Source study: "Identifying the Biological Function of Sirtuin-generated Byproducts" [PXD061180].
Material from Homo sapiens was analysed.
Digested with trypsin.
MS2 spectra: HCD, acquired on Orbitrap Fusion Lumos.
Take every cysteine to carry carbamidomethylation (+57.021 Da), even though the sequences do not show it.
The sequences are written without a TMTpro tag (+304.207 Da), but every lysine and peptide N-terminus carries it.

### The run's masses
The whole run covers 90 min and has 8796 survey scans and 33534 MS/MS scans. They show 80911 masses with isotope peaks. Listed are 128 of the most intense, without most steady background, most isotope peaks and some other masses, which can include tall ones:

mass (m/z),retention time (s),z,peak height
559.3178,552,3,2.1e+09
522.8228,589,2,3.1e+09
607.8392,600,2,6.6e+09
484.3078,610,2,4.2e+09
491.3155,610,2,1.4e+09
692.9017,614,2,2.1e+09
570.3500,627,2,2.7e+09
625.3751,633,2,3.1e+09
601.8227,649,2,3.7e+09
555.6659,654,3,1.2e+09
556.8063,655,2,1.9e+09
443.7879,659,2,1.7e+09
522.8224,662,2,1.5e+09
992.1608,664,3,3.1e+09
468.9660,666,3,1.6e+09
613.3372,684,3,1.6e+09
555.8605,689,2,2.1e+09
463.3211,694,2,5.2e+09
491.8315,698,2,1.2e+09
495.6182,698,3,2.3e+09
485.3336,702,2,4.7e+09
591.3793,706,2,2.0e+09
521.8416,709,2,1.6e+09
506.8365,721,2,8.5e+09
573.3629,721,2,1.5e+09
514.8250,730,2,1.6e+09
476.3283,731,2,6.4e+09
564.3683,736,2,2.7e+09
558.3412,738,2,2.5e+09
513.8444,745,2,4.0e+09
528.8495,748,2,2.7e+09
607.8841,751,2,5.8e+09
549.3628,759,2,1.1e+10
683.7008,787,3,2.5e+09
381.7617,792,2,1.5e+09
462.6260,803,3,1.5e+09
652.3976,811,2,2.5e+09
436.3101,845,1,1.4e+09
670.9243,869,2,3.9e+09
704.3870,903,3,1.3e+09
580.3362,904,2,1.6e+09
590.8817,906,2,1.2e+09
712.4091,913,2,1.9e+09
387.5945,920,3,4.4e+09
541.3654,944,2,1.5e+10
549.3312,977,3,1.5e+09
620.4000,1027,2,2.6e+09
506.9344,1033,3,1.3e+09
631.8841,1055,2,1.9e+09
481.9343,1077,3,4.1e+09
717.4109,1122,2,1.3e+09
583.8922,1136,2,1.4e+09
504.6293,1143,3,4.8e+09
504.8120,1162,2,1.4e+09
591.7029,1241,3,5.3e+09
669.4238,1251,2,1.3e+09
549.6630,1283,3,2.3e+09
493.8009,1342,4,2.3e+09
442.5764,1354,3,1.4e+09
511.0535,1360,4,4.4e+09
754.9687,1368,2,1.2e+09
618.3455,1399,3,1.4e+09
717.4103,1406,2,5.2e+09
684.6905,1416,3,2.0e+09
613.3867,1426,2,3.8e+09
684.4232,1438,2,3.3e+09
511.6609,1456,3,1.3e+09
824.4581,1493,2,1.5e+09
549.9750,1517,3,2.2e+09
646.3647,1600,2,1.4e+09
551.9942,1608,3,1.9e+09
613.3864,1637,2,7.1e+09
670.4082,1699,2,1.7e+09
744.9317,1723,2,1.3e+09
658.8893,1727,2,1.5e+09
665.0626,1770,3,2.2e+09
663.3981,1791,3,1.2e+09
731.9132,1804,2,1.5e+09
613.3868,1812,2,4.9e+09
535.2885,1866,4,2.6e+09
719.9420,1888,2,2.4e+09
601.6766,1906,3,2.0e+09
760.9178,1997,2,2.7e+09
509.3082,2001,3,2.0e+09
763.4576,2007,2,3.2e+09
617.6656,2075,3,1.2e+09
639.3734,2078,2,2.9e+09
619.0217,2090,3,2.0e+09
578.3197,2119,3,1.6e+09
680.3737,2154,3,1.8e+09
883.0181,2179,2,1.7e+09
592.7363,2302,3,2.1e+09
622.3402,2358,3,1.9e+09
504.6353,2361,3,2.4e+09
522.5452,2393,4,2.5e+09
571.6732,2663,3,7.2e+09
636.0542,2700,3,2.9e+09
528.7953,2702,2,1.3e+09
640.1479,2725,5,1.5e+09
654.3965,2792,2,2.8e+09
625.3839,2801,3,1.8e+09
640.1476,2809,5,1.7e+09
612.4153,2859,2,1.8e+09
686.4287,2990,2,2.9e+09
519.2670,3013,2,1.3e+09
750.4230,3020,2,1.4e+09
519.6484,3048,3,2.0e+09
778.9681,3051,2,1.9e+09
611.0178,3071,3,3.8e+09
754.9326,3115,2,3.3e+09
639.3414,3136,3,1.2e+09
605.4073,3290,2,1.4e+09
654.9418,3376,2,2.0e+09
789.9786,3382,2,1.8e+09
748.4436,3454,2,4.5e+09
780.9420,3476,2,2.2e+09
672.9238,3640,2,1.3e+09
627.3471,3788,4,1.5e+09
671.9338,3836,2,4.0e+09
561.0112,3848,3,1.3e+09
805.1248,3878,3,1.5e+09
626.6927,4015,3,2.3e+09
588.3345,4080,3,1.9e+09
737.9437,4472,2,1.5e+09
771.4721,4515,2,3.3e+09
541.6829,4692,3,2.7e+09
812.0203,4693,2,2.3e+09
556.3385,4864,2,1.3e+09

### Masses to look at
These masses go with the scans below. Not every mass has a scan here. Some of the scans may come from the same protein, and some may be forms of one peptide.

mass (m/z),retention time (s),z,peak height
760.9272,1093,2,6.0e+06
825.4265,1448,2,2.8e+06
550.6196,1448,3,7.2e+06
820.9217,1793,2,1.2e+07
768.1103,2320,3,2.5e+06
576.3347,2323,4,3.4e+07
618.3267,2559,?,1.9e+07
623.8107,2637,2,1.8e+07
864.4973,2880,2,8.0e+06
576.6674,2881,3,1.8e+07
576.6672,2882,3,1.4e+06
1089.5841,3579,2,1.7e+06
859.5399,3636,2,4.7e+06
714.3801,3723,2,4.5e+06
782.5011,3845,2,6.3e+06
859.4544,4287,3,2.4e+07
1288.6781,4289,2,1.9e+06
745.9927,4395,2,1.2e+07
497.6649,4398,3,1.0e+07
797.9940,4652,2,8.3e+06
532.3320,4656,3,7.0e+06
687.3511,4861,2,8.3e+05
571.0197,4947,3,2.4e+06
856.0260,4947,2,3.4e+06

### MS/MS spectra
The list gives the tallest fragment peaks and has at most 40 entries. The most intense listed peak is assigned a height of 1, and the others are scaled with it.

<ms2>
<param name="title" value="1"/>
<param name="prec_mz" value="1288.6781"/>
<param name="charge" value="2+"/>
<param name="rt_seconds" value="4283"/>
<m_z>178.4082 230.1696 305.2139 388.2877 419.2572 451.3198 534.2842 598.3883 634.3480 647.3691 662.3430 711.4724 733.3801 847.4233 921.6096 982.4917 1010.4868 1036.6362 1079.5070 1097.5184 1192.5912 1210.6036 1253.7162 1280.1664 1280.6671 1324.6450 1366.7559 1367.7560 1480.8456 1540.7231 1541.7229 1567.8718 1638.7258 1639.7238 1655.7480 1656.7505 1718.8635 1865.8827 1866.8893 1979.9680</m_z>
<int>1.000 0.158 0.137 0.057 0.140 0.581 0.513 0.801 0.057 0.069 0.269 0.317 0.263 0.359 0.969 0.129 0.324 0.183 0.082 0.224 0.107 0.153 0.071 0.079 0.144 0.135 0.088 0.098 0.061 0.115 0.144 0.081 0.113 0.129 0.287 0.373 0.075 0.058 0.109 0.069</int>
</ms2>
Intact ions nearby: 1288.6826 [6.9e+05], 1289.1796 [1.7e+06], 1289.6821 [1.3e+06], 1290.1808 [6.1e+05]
Peptide matches:
1) NDQANYSLNTDDPLIFK (0.99)
Ions assigned:
intact tag 305.2139
b1 419.2572
y1 451.3198
b2 534.2842
y2 598.3883
a3 634.3480
b3 662.3430
y3 711.4724
b4 733.3801
b5 847.4233
y5 921.6096
a6 982.4917
b6 1010.4868
y6 1036.6362
b7-H2O 1079.5070
b7 1097.5184
b8-H2O 1192.5912
b8 1210.6036
precursor-NH3^2 1280.1664
precursor-NH3^2 13C 1280.6671
b9 1324.6450
y9 1366.7559
y9 13C 1367.7560
b11 1540.7231
b11 13C 1541.7229
b12-NH3 1638.7258
b12-NH3 13C 1639.7238
b12 1655.7480
b12 13C 1656.7505
b14 1865.8827
b14 13C 1866.8893

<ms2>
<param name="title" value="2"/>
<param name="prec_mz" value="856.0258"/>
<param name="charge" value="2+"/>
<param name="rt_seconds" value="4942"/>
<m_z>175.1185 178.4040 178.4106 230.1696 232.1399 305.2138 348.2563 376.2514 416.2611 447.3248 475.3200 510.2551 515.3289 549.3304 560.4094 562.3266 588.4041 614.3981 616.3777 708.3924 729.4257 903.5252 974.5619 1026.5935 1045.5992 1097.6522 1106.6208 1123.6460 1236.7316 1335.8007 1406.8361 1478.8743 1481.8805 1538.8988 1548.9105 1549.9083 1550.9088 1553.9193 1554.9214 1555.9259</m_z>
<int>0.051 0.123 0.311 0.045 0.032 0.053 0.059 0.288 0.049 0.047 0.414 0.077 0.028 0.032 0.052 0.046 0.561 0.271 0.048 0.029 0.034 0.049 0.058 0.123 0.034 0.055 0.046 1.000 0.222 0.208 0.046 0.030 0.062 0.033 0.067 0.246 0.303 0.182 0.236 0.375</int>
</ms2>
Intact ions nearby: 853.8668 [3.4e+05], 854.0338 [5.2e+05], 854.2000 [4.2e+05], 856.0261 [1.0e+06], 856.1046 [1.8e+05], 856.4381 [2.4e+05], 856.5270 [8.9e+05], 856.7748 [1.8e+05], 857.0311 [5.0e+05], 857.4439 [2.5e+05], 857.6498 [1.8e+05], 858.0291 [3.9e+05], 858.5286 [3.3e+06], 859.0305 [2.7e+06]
Peptide matches:
1) AVLPPTVDVVALGR (0.99)
Ions assigned:
y1 175.1185
y2 232.1399
intact tag 305.2138
a1 348.2563
b1 376.2514
y4 416.2611
a2 447.3248
b2 475.3200
internal PPTVD 510.2551
y5 515.3289
a3 560.4094
y11^2 562.3266
b3 588.4041
y6 614.3981
y7 729.4257
y10 1026.5935
b8 1097.6522
y11-NH3 1106.6208
y11 1123.6460
y12 1236.7316
y13 1335.8007

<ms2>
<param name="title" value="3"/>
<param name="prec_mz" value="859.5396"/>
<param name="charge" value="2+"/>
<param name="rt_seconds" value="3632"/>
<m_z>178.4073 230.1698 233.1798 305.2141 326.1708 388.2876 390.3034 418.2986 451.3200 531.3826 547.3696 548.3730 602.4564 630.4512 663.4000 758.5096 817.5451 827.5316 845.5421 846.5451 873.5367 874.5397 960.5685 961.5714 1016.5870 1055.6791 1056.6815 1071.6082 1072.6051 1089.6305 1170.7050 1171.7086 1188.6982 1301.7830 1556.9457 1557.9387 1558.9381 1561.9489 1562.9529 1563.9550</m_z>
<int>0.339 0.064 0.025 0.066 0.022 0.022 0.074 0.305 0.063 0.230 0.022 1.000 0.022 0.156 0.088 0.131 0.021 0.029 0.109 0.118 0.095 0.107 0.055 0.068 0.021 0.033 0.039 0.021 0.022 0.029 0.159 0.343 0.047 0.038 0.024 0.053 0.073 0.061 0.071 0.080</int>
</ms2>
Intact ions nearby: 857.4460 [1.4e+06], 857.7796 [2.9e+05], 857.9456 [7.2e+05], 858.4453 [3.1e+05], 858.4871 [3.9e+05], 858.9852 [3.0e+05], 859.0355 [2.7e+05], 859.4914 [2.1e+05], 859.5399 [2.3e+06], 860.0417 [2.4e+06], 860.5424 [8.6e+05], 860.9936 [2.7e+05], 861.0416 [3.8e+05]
Peptide matches:
1) LIVQSPIDPK (0.99)
Ions assigned:
intact tag 305.2141
internal PID 326.1708
a1 390.3034
b1 418.2986
y1 451.3200
b2 531.3826
y2 548.3730
a3 602.4564
b3 630.4512
y3 663.4000
b4 758.5096
a5 817.5451
b5-H2O 827.5316
b5 845.5421
b5 13C 846.5451
y5 873.5367
y6 960.5685
b7 1055.6791
b7 13C 1056.6815
y7-NH3 1071.6082
y7-NH3 13C 1072.6051
b8 1170.7050

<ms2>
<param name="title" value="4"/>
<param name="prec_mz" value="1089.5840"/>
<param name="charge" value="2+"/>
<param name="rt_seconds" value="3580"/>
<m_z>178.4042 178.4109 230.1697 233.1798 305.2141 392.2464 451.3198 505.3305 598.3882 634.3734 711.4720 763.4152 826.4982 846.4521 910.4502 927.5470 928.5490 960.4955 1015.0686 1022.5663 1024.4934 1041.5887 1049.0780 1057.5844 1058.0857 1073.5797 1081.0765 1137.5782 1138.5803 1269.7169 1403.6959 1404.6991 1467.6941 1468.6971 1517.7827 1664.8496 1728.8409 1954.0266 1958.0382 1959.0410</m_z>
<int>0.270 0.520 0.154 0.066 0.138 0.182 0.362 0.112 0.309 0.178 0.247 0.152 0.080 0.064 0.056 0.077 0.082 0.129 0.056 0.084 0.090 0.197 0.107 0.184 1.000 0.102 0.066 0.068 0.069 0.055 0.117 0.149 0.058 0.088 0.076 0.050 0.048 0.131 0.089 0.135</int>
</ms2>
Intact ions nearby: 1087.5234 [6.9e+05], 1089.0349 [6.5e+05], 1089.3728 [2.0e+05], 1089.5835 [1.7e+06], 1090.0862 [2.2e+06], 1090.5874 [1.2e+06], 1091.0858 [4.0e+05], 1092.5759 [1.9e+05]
Peptide matches:
1) SLEEM[Oxidation]NINTDIFK (0.99)
Ions assigned:
intact tag 305.2141
b1 392.2464
y1 451.3198
b2 505.3305
y2 598.3882
b3 634.3734
y3 711.4720
b4 763.4152
y4 826.4982
b5-CH4SO 846.4521
b5 910.4502
y5 927.5470
y5 13C 928.5490
b6-CH4SO 960.4955
b6 1024.4934
y6 1041.5887
precursor-CH4SO^2 1057.5844
b7-CH4SO 1073.5797
precursor-NH3^2 1081.0765
b7 1137.5782
b7 13C 1138.5803
b10-CH4SO 1403.6959
b10-CH4SO 13C 1404.6991
b10 1467.6941
b10 13C 1468.6971

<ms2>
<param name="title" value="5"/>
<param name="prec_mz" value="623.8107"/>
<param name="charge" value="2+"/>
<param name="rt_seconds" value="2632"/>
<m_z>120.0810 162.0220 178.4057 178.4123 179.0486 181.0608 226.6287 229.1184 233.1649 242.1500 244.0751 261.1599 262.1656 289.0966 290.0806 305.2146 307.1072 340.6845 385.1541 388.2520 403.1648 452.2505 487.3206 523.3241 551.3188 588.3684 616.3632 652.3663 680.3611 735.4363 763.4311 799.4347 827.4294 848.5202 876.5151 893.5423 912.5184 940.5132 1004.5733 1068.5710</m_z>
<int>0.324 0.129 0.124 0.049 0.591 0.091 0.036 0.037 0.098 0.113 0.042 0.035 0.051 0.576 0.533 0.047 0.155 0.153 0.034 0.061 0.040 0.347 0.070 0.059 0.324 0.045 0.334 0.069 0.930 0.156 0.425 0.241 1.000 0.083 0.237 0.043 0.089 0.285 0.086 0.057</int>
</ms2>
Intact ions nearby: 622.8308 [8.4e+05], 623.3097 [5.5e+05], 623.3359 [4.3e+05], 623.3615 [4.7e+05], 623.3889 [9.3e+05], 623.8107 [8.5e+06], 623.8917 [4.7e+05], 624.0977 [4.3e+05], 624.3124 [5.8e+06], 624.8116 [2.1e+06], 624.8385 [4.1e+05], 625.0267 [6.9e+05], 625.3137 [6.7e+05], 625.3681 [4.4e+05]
Peptide matches:
1) M[Oxidation]VEFLQC (0.99)
Ions assigned:
immonium F 120.0810
y1 179.0486
internal VE 229.1184
internal FL-CO 233.1649
internal LQ 242.1500
internal FL 261.1599
y2-H2O 289.0966
y2-NH3 290.0806
intact tag 305.2146
y2 307.1072
y3-NH3 403.1648
b1 452.2505
b2-CH4SO 487.3206
a2 523.3241
b2 551.3188
b3-CH4SO 616.3632
a3 652.3663
b3 680.3611
b4-CH4SO 763.4311
a4 799.4347
b4 827.4294
b5-CH4SO 876.5151
a5 912.5184
b5 940.5132
b6-CH4SO 1004.5733
b6 1068.5710

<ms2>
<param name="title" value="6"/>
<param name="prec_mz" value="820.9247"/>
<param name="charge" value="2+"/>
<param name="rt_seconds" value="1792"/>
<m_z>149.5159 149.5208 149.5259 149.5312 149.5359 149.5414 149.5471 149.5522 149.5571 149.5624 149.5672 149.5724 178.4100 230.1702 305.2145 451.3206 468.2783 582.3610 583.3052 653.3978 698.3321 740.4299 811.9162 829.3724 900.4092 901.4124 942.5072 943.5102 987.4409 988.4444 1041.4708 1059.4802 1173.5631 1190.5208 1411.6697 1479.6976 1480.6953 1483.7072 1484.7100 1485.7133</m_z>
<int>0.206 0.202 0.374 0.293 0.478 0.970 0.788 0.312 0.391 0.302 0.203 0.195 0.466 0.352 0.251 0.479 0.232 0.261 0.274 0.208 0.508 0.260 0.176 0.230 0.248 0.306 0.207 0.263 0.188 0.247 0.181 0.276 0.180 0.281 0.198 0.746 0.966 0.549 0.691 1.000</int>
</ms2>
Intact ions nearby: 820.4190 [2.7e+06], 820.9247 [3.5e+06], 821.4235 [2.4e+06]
Peptide matches: unidentified

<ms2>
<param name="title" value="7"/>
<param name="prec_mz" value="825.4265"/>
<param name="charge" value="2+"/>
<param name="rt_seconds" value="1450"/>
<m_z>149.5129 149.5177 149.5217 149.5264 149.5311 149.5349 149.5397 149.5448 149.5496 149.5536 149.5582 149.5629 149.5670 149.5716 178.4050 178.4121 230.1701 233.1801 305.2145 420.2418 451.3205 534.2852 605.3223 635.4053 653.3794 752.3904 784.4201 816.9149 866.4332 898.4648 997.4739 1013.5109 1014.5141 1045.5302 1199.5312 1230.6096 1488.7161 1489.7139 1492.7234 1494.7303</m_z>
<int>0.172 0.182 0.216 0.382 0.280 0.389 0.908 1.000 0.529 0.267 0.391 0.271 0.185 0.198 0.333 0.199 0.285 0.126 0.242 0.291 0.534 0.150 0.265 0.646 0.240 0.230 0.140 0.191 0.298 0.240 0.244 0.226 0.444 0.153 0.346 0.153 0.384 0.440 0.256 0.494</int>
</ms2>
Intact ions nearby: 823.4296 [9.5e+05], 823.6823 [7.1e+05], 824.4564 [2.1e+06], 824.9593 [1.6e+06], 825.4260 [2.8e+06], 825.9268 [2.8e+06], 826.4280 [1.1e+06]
Peptide matches:
1) DNAFNMSDK (0.99)
Ions assigned:
intact tag 305.2145
b1 420.2418
y1 451.3205
b2 534.2852
b3 605.3223
y3 653.3794
b4 752.3904
y4 784.4201
precursor-NH3^2 816.9149
b5 866.4332
y5 898.4648
b6 997.4739
y6 1045.5302
b8 1199.5312
y8 1230.6096

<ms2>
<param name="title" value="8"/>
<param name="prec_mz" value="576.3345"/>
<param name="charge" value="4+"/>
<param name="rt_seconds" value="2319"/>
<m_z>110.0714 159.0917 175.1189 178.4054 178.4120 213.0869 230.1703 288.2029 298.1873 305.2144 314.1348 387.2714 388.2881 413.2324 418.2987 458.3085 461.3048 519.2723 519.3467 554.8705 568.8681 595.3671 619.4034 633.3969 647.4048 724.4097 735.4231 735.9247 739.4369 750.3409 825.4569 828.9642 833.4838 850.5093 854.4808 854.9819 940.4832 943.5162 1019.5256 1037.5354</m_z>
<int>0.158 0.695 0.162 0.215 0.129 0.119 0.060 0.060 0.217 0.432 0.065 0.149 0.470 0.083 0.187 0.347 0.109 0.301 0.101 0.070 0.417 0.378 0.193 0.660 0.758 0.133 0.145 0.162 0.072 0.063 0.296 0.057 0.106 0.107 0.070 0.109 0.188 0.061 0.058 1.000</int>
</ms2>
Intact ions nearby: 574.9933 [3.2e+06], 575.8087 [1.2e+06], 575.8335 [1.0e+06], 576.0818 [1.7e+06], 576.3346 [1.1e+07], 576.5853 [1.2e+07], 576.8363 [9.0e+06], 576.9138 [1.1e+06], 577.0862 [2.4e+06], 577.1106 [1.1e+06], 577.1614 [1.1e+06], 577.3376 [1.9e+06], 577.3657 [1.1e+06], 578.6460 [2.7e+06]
Peptide matches:
1) LTGAWKPDTEHAVIR (0.99)
Ions assigned:
immonium H 110.0714
immonium W 159.0917
y1 175.1189
internal PD 213.0869
y2 288.2029
y5^2 298.1873
intact tag 305.2144
internal PDT 314.1348
y3 387.2714
y7^2 413.2324
b1 418.2987
y4 458.3085
y9^2 519.2723
b2 519.3467
y5 595.3671
b6^2 633.3969
b4 647.4048
y6 724.4097
y10^2 735.4231
y10^2 13C 735.9247
b8^2 739.4369
y7 825.4569
b5 833.4838
b10^2 854.4808
y12-H2O^2 854.9819
y8 940.4832
y9-H2O 1019.5256
y9 1037.5354

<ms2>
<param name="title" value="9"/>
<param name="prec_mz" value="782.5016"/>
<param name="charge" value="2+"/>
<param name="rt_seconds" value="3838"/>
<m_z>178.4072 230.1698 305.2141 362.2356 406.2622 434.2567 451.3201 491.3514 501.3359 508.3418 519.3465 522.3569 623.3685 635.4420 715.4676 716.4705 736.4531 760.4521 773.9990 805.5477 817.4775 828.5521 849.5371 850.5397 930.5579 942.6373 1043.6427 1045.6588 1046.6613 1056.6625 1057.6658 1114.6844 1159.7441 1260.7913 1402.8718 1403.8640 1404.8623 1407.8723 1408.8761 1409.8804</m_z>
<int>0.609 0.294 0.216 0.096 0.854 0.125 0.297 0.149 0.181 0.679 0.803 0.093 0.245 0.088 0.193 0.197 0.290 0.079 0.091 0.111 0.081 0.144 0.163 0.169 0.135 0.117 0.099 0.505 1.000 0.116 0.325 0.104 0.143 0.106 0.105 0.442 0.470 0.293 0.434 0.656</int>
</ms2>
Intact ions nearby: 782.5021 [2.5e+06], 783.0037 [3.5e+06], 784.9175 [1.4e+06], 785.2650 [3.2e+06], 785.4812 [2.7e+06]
Peptide matches:
1) TIPVILDGK (0.99)
Ions assigned:
intact tag 305.2141
b1 406.2622
y1 451.3201
a2 491.3514
b2-H2O 501.3359
y2 508.3418
b2 519.3465
y3 623.3685
b4 715.4676
y4 736.4531
b5 828.5521
y5 849.5371
y5 13C 850.5397
y7 1045.6588
b7 1056.6625

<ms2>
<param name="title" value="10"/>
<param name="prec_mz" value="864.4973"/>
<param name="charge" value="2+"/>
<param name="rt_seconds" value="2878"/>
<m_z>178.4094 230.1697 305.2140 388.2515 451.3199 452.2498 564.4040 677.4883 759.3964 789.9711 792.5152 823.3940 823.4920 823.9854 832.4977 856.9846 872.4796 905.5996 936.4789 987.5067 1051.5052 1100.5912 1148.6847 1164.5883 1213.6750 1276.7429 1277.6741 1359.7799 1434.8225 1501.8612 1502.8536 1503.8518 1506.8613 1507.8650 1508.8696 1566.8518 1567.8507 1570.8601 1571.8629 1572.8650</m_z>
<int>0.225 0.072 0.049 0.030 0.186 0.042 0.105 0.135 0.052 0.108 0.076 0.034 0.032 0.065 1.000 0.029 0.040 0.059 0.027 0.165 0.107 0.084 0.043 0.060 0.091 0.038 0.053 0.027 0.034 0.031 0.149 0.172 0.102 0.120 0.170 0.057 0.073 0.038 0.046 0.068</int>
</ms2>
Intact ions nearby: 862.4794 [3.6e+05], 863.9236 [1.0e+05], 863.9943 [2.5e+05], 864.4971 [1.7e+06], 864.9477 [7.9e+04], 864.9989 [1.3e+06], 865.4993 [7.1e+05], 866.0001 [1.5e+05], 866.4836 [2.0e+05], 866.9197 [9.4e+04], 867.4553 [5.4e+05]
Peptide matches:
1) M[Oxidation]QNELDILK (0.99)
Ions assigned:
intact tag 305.2140
y4-NH3^2 388.2515
y1 451.3199
b1 452.2498
y2 564.4040
y3 677.4883
b4-CH4SO 759.3964
y4 792.5152
b4 823.3940
precursor-CH4SO^2 832.4977
b5-CH4SO 872.4796
y5 905.5996
b5 936.4789
b6-CH4SO 987.5067
b6 1051.5052
b7-CH4SO 1100.5912
y7 1148.6847
b7 1164.5883
b8-CH4SO 1213.6750
y8 1276.7429
b8 1277.6741

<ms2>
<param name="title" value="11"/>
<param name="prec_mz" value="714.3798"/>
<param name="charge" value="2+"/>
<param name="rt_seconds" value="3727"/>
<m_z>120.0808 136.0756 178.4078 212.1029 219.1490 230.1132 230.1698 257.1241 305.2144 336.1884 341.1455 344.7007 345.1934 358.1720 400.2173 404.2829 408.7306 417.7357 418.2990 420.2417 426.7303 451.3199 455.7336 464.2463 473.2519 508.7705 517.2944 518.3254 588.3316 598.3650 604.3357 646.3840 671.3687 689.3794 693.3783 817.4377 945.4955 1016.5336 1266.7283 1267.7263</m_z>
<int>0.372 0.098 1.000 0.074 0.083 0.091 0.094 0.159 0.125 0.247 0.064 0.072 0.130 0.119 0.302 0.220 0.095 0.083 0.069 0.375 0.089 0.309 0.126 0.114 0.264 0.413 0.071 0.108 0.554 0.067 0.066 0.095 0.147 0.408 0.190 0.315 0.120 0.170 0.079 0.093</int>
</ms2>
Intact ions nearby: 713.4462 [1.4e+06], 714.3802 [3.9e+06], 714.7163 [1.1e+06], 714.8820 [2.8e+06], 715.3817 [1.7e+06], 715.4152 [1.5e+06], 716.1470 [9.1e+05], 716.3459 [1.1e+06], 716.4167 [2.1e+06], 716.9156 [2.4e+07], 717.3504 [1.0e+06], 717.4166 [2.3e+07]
Peptide matches: no reliable match

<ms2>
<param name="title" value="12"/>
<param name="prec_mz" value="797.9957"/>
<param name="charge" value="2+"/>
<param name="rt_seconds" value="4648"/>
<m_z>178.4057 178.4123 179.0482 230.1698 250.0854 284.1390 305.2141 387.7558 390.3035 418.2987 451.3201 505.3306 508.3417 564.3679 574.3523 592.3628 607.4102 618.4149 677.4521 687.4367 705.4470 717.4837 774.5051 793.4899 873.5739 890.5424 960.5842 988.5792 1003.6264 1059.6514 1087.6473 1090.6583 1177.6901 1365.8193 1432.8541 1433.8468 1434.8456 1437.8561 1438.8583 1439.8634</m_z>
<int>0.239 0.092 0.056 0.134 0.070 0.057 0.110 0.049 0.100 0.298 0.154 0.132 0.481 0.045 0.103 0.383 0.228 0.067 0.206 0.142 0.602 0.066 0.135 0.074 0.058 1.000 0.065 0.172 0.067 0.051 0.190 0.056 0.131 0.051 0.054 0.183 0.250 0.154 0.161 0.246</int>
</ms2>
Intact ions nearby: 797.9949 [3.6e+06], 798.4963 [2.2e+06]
Peptide matches:
1) LSSLPWVGK (0.99)
Ions assigned:
internal PW 284.1390
intact tag 305.2141
a1 390.3035
b1 418.2987
y1 451.3201
b2 505.3306
y2 508.3417
a3 564.3679
b3-H2O 574.3523
b3 592.3628
y3 607.4102
a4 677.4521
b4-H2O 687.4367
b4 705.4470
y4 793.4899
y5 890.5424
a6 960.5842
b6 988.5792
y6 1003.6264
a7 1059.6514
b7 1087.6473
y7 1090.6583
y8 1177.6901

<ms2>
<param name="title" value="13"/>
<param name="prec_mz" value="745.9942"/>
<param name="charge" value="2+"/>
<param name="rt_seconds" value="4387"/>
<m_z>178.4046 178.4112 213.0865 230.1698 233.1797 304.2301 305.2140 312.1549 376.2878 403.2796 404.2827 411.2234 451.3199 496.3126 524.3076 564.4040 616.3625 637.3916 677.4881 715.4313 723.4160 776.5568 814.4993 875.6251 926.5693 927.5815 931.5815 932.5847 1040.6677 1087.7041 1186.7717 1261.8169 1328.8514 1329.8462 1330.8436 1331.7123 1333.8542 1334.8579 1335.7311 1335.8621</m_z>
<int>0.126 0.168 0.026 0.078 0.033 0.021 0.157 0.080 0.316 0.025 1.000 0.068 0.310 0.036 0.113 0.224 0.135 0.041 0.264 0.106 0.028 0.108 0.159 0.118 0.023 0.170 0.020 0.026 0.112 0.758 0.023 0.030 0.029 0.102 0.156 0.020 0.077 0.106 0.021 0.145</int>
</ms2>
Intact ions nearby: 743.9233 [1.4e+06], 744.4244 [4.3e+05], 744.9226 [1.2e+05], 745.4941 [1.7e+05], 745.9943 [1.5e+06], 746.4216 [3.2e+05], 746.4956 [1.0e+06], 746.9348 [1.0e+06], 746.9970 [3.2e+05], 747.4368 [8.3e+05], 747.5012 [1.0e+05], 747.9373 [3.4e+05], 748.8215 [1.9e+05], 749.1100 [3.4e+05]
Peptide matches:
1) VPDVVLIK (0.99)
Ions assigned:
internal PD 213.0865
intact tag 305.2140
internal PDV 312.1549
a1 376.2878
b1 404.2827
internal PDVV 411.2234
y1 451.3199
internal PDVVL 524.3076
y2 564.4040
b3 616.3625
internal PDVVLI 637.3916
y3 677.4881
b4 715.4313
y4 776.5568
b5 814.4993
y5 875.6251
b6 927.5815
b7 1040.6677
y7 1087.7041

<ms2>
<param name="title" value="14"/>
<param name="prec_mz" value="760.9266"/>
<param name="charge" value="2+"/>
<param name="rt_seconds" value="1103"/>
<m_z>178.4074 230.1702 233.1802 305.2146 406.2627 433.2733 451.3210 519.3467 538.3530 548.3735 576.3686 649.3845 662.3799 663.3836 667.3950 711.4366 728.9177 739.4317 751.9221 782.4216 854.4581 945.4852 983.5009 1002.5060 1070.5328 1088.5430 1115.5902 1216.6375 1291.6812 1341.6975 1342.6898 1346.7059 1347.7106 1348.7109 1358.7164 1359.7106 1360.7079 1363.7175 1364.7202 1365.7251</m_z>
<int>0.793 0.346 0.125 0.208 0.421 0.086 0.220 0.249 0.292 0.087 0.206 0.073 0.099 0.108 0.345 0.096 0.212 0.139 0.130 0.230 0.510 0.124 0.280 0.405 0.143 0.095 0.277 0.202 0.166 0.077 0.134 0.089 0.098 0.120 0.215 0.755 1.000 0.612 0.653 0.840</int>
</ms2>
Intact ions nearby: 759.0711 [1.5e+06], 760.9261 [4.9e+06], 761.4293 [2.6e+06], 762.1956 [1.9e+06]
Peptide matches:
1) TLGYDESK (0.99)
Ions assigned:
intact tag 305.2146
b1 406.2627
y1 451.3210
b2 519.3467
y2 538.3530
a3 548.3735
b3 576.3686
y3-H2O 649.3845
y3 667.3950
a4 711.4366
b4 739.4317
precursor-H2O^2 751.9221
y4 782.4216
b5 854.4581
y5 945.4852
b6 983.5009
y6 1002.5060
b7 1070.5328
y7 1115.5902

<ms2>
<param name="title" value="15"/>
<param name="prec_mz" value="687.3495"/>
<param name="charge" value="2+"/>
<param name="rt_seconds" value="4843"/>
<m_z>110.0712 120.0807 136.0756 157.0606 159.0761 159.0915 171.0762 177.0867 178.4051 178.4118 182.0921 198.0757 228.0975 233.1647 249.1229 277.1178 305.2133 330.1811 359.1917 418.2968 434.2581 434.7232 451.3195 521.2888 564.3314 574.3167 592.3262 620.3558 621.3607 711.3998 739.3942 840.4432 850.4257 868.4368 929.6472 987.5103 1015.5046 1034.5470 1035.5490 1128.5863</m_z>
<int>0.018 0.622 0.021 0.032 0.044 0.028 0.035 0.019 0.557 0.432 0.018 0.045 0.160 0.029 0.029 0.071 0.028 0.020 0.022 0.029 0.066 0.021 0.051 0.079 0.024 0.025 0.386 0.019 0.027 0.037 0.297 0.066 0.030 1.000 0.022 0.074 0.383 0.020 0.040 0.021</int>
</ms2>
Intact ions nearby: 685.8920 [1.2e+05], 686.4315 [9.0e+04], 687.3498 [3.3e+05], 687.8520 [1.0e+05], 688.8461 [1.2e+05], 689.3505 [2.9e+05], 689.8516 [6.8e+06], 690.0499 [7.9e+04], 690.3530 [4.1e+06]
Peptide matches:
1) ESAFEFLS[Dehydrated]SA (0.55)
2) ESAFEFLSS[Dehydrated]A (0.30)
Too few site-determining ions to place the modification firmly.
Ions assigned (best match):
immonium F 120.0807
internal S[Dehydrated]S 157.0606
y2-H2O 159.0761
y2 177.0867
y3-H2O 228.0975
internal FE-CO 249.1229
internal FE 277.1178
intact tag 305.2133
internal FLS[Dehydrated] 330.1811
y4 359.1917
b1 434.2581
b2 521.2888
a3 564.3314
b3-H2O 574.3167
b3 592.3262
a4 711.3998
b4 739.3942
a5 840.4432
b5-H2O 850.4257
b5 868.4368
a6 987.5103
b6 1015.5046
b7 1128.5863

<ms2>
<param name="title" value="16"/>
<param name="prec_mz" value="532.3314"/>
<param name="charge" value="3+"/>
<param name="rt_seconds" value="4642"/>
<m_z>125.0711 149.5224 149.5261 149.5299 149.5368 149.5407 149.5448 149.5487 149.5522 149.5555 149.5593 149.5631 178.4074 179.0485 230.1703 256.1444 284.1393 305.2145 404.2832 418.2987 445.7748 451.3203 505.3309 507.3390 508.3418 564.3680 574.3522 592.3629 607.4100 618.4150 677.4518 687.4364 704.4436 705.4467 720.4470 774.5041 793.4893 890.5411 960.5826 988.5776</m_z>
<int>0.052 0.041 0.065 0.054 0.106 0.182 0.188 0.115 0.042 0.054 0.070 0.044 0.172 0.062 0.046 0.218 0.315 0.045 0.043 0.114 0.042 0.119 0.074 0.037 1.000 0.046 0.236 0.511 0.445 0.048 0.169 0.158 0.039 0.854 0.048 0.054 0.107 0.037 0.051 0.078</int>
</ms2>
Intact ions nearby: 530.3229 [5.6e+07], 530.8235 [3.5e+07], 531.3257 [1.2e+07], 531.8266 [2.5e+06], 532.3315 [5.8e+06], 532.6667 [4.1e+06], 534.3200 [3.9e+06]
Same neutral mass as scan 12, at another charge and at about the same time. Shared peaks include that scan's b3, b4, b6, y1, y2, y3, y4 and y5.
Peptide matches:
1) LSSLPWVGK (0.99)
Ions assigned:
internal PW-CO 256.1444
internal PW 284.1393
intact tag 305.2145
b1 418.2987
y5^2 445.7748
y1 451.3203
b2 505.3309
y2 508.3418
a3 564.3680
b3-H2O 574.3522
b3 592.3629
y3 607.4100
a4 677.4518
b4-H2O 687.4364
b4 705.4467
y4 793.4893
y5 890.5411
a6 960.5826
b6 988.5776

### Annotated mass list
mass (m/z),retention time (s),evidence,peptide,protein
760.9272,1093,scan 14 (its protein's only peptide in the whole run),TLGYDESK,ESPN (rests on one peptide)
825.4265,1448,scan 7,DNAFNMSDK,MOSPD2
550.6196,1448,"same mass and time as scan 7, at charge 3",DNAFNMSDK,MOSPD2
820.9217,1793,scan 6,no label,-
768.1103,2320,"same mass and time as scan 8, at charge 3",LTGAWKPDTEHAVIR,ADA
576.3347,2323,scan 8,LTGAWKPDTEHAVIR,ADA
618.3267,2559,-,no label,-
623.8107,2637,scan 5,M[Oxidation]VEFLQC,NMD3
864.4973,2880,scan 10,M[Oxidation]QNELDILK,IKBIP
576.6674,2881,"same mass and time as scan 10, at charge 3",M[Oxidation]QNELDILK,IKBIP
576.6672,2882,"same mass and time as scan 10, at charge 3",M[Oxidation]QNELDILK,IKBIP
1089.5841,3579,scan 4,SLEEM[Oxidation]NINTDIFK,IKBIP
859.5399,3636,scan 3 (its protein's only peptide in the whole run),LIVQSPIDPK,TXNL4B (rests on one peptide)
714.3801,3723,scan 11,no label,-
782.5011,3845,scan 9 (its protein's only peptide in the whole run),TIPVILDGK,DDX54 (rests on one peptide)
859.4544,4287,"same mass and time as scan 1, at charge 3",NDQANYSLNTDDPLIFK,ADA
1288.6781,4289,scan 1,NDQANYSLNTDDPLIFK,ADA
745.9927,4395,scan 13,VPDVVLIK,NMD3
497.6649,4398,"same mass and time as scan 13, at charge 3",VPDVVLIK,NMD3
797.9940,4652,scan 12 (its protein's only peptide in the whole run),LSSLPWVGK,NCBP1 (rests on one peptide)
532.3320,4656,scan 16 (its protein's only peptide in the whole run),LSSLPWVGK,NCBP1 (rests on one peptide)
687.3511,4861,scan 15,ESAFEFLS[Dehydrated]SA (site uncertain),MDH1
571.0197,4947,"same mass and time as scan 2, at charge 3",AVLPPTVDVVALGR,NHSL3
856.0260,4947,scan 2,AVLPPTVDVVALGR,NHSL3

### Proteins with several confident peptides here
- Scans 1 and 8: 2 peptides of Adenosine deaminase (ADA, P00813). These scans cover residues 268-282 and 285-301 of its 363 residues.
- Scans 4 and 10: 2 peptides of Isoform 4 of Inhibitor of nuclear factor kappa-B kinase-interacting protein (IKBIP, Q70UQ0-4). These scans cover residues 162-174 and 337-345 of its 377 residues.
- Scans 5 and 13: 2 peptides of 60S ribosomal export protein NMD3 (NMD3, Q96D46). These scans cover residues 208-214 and 398-405 of its 503 residues.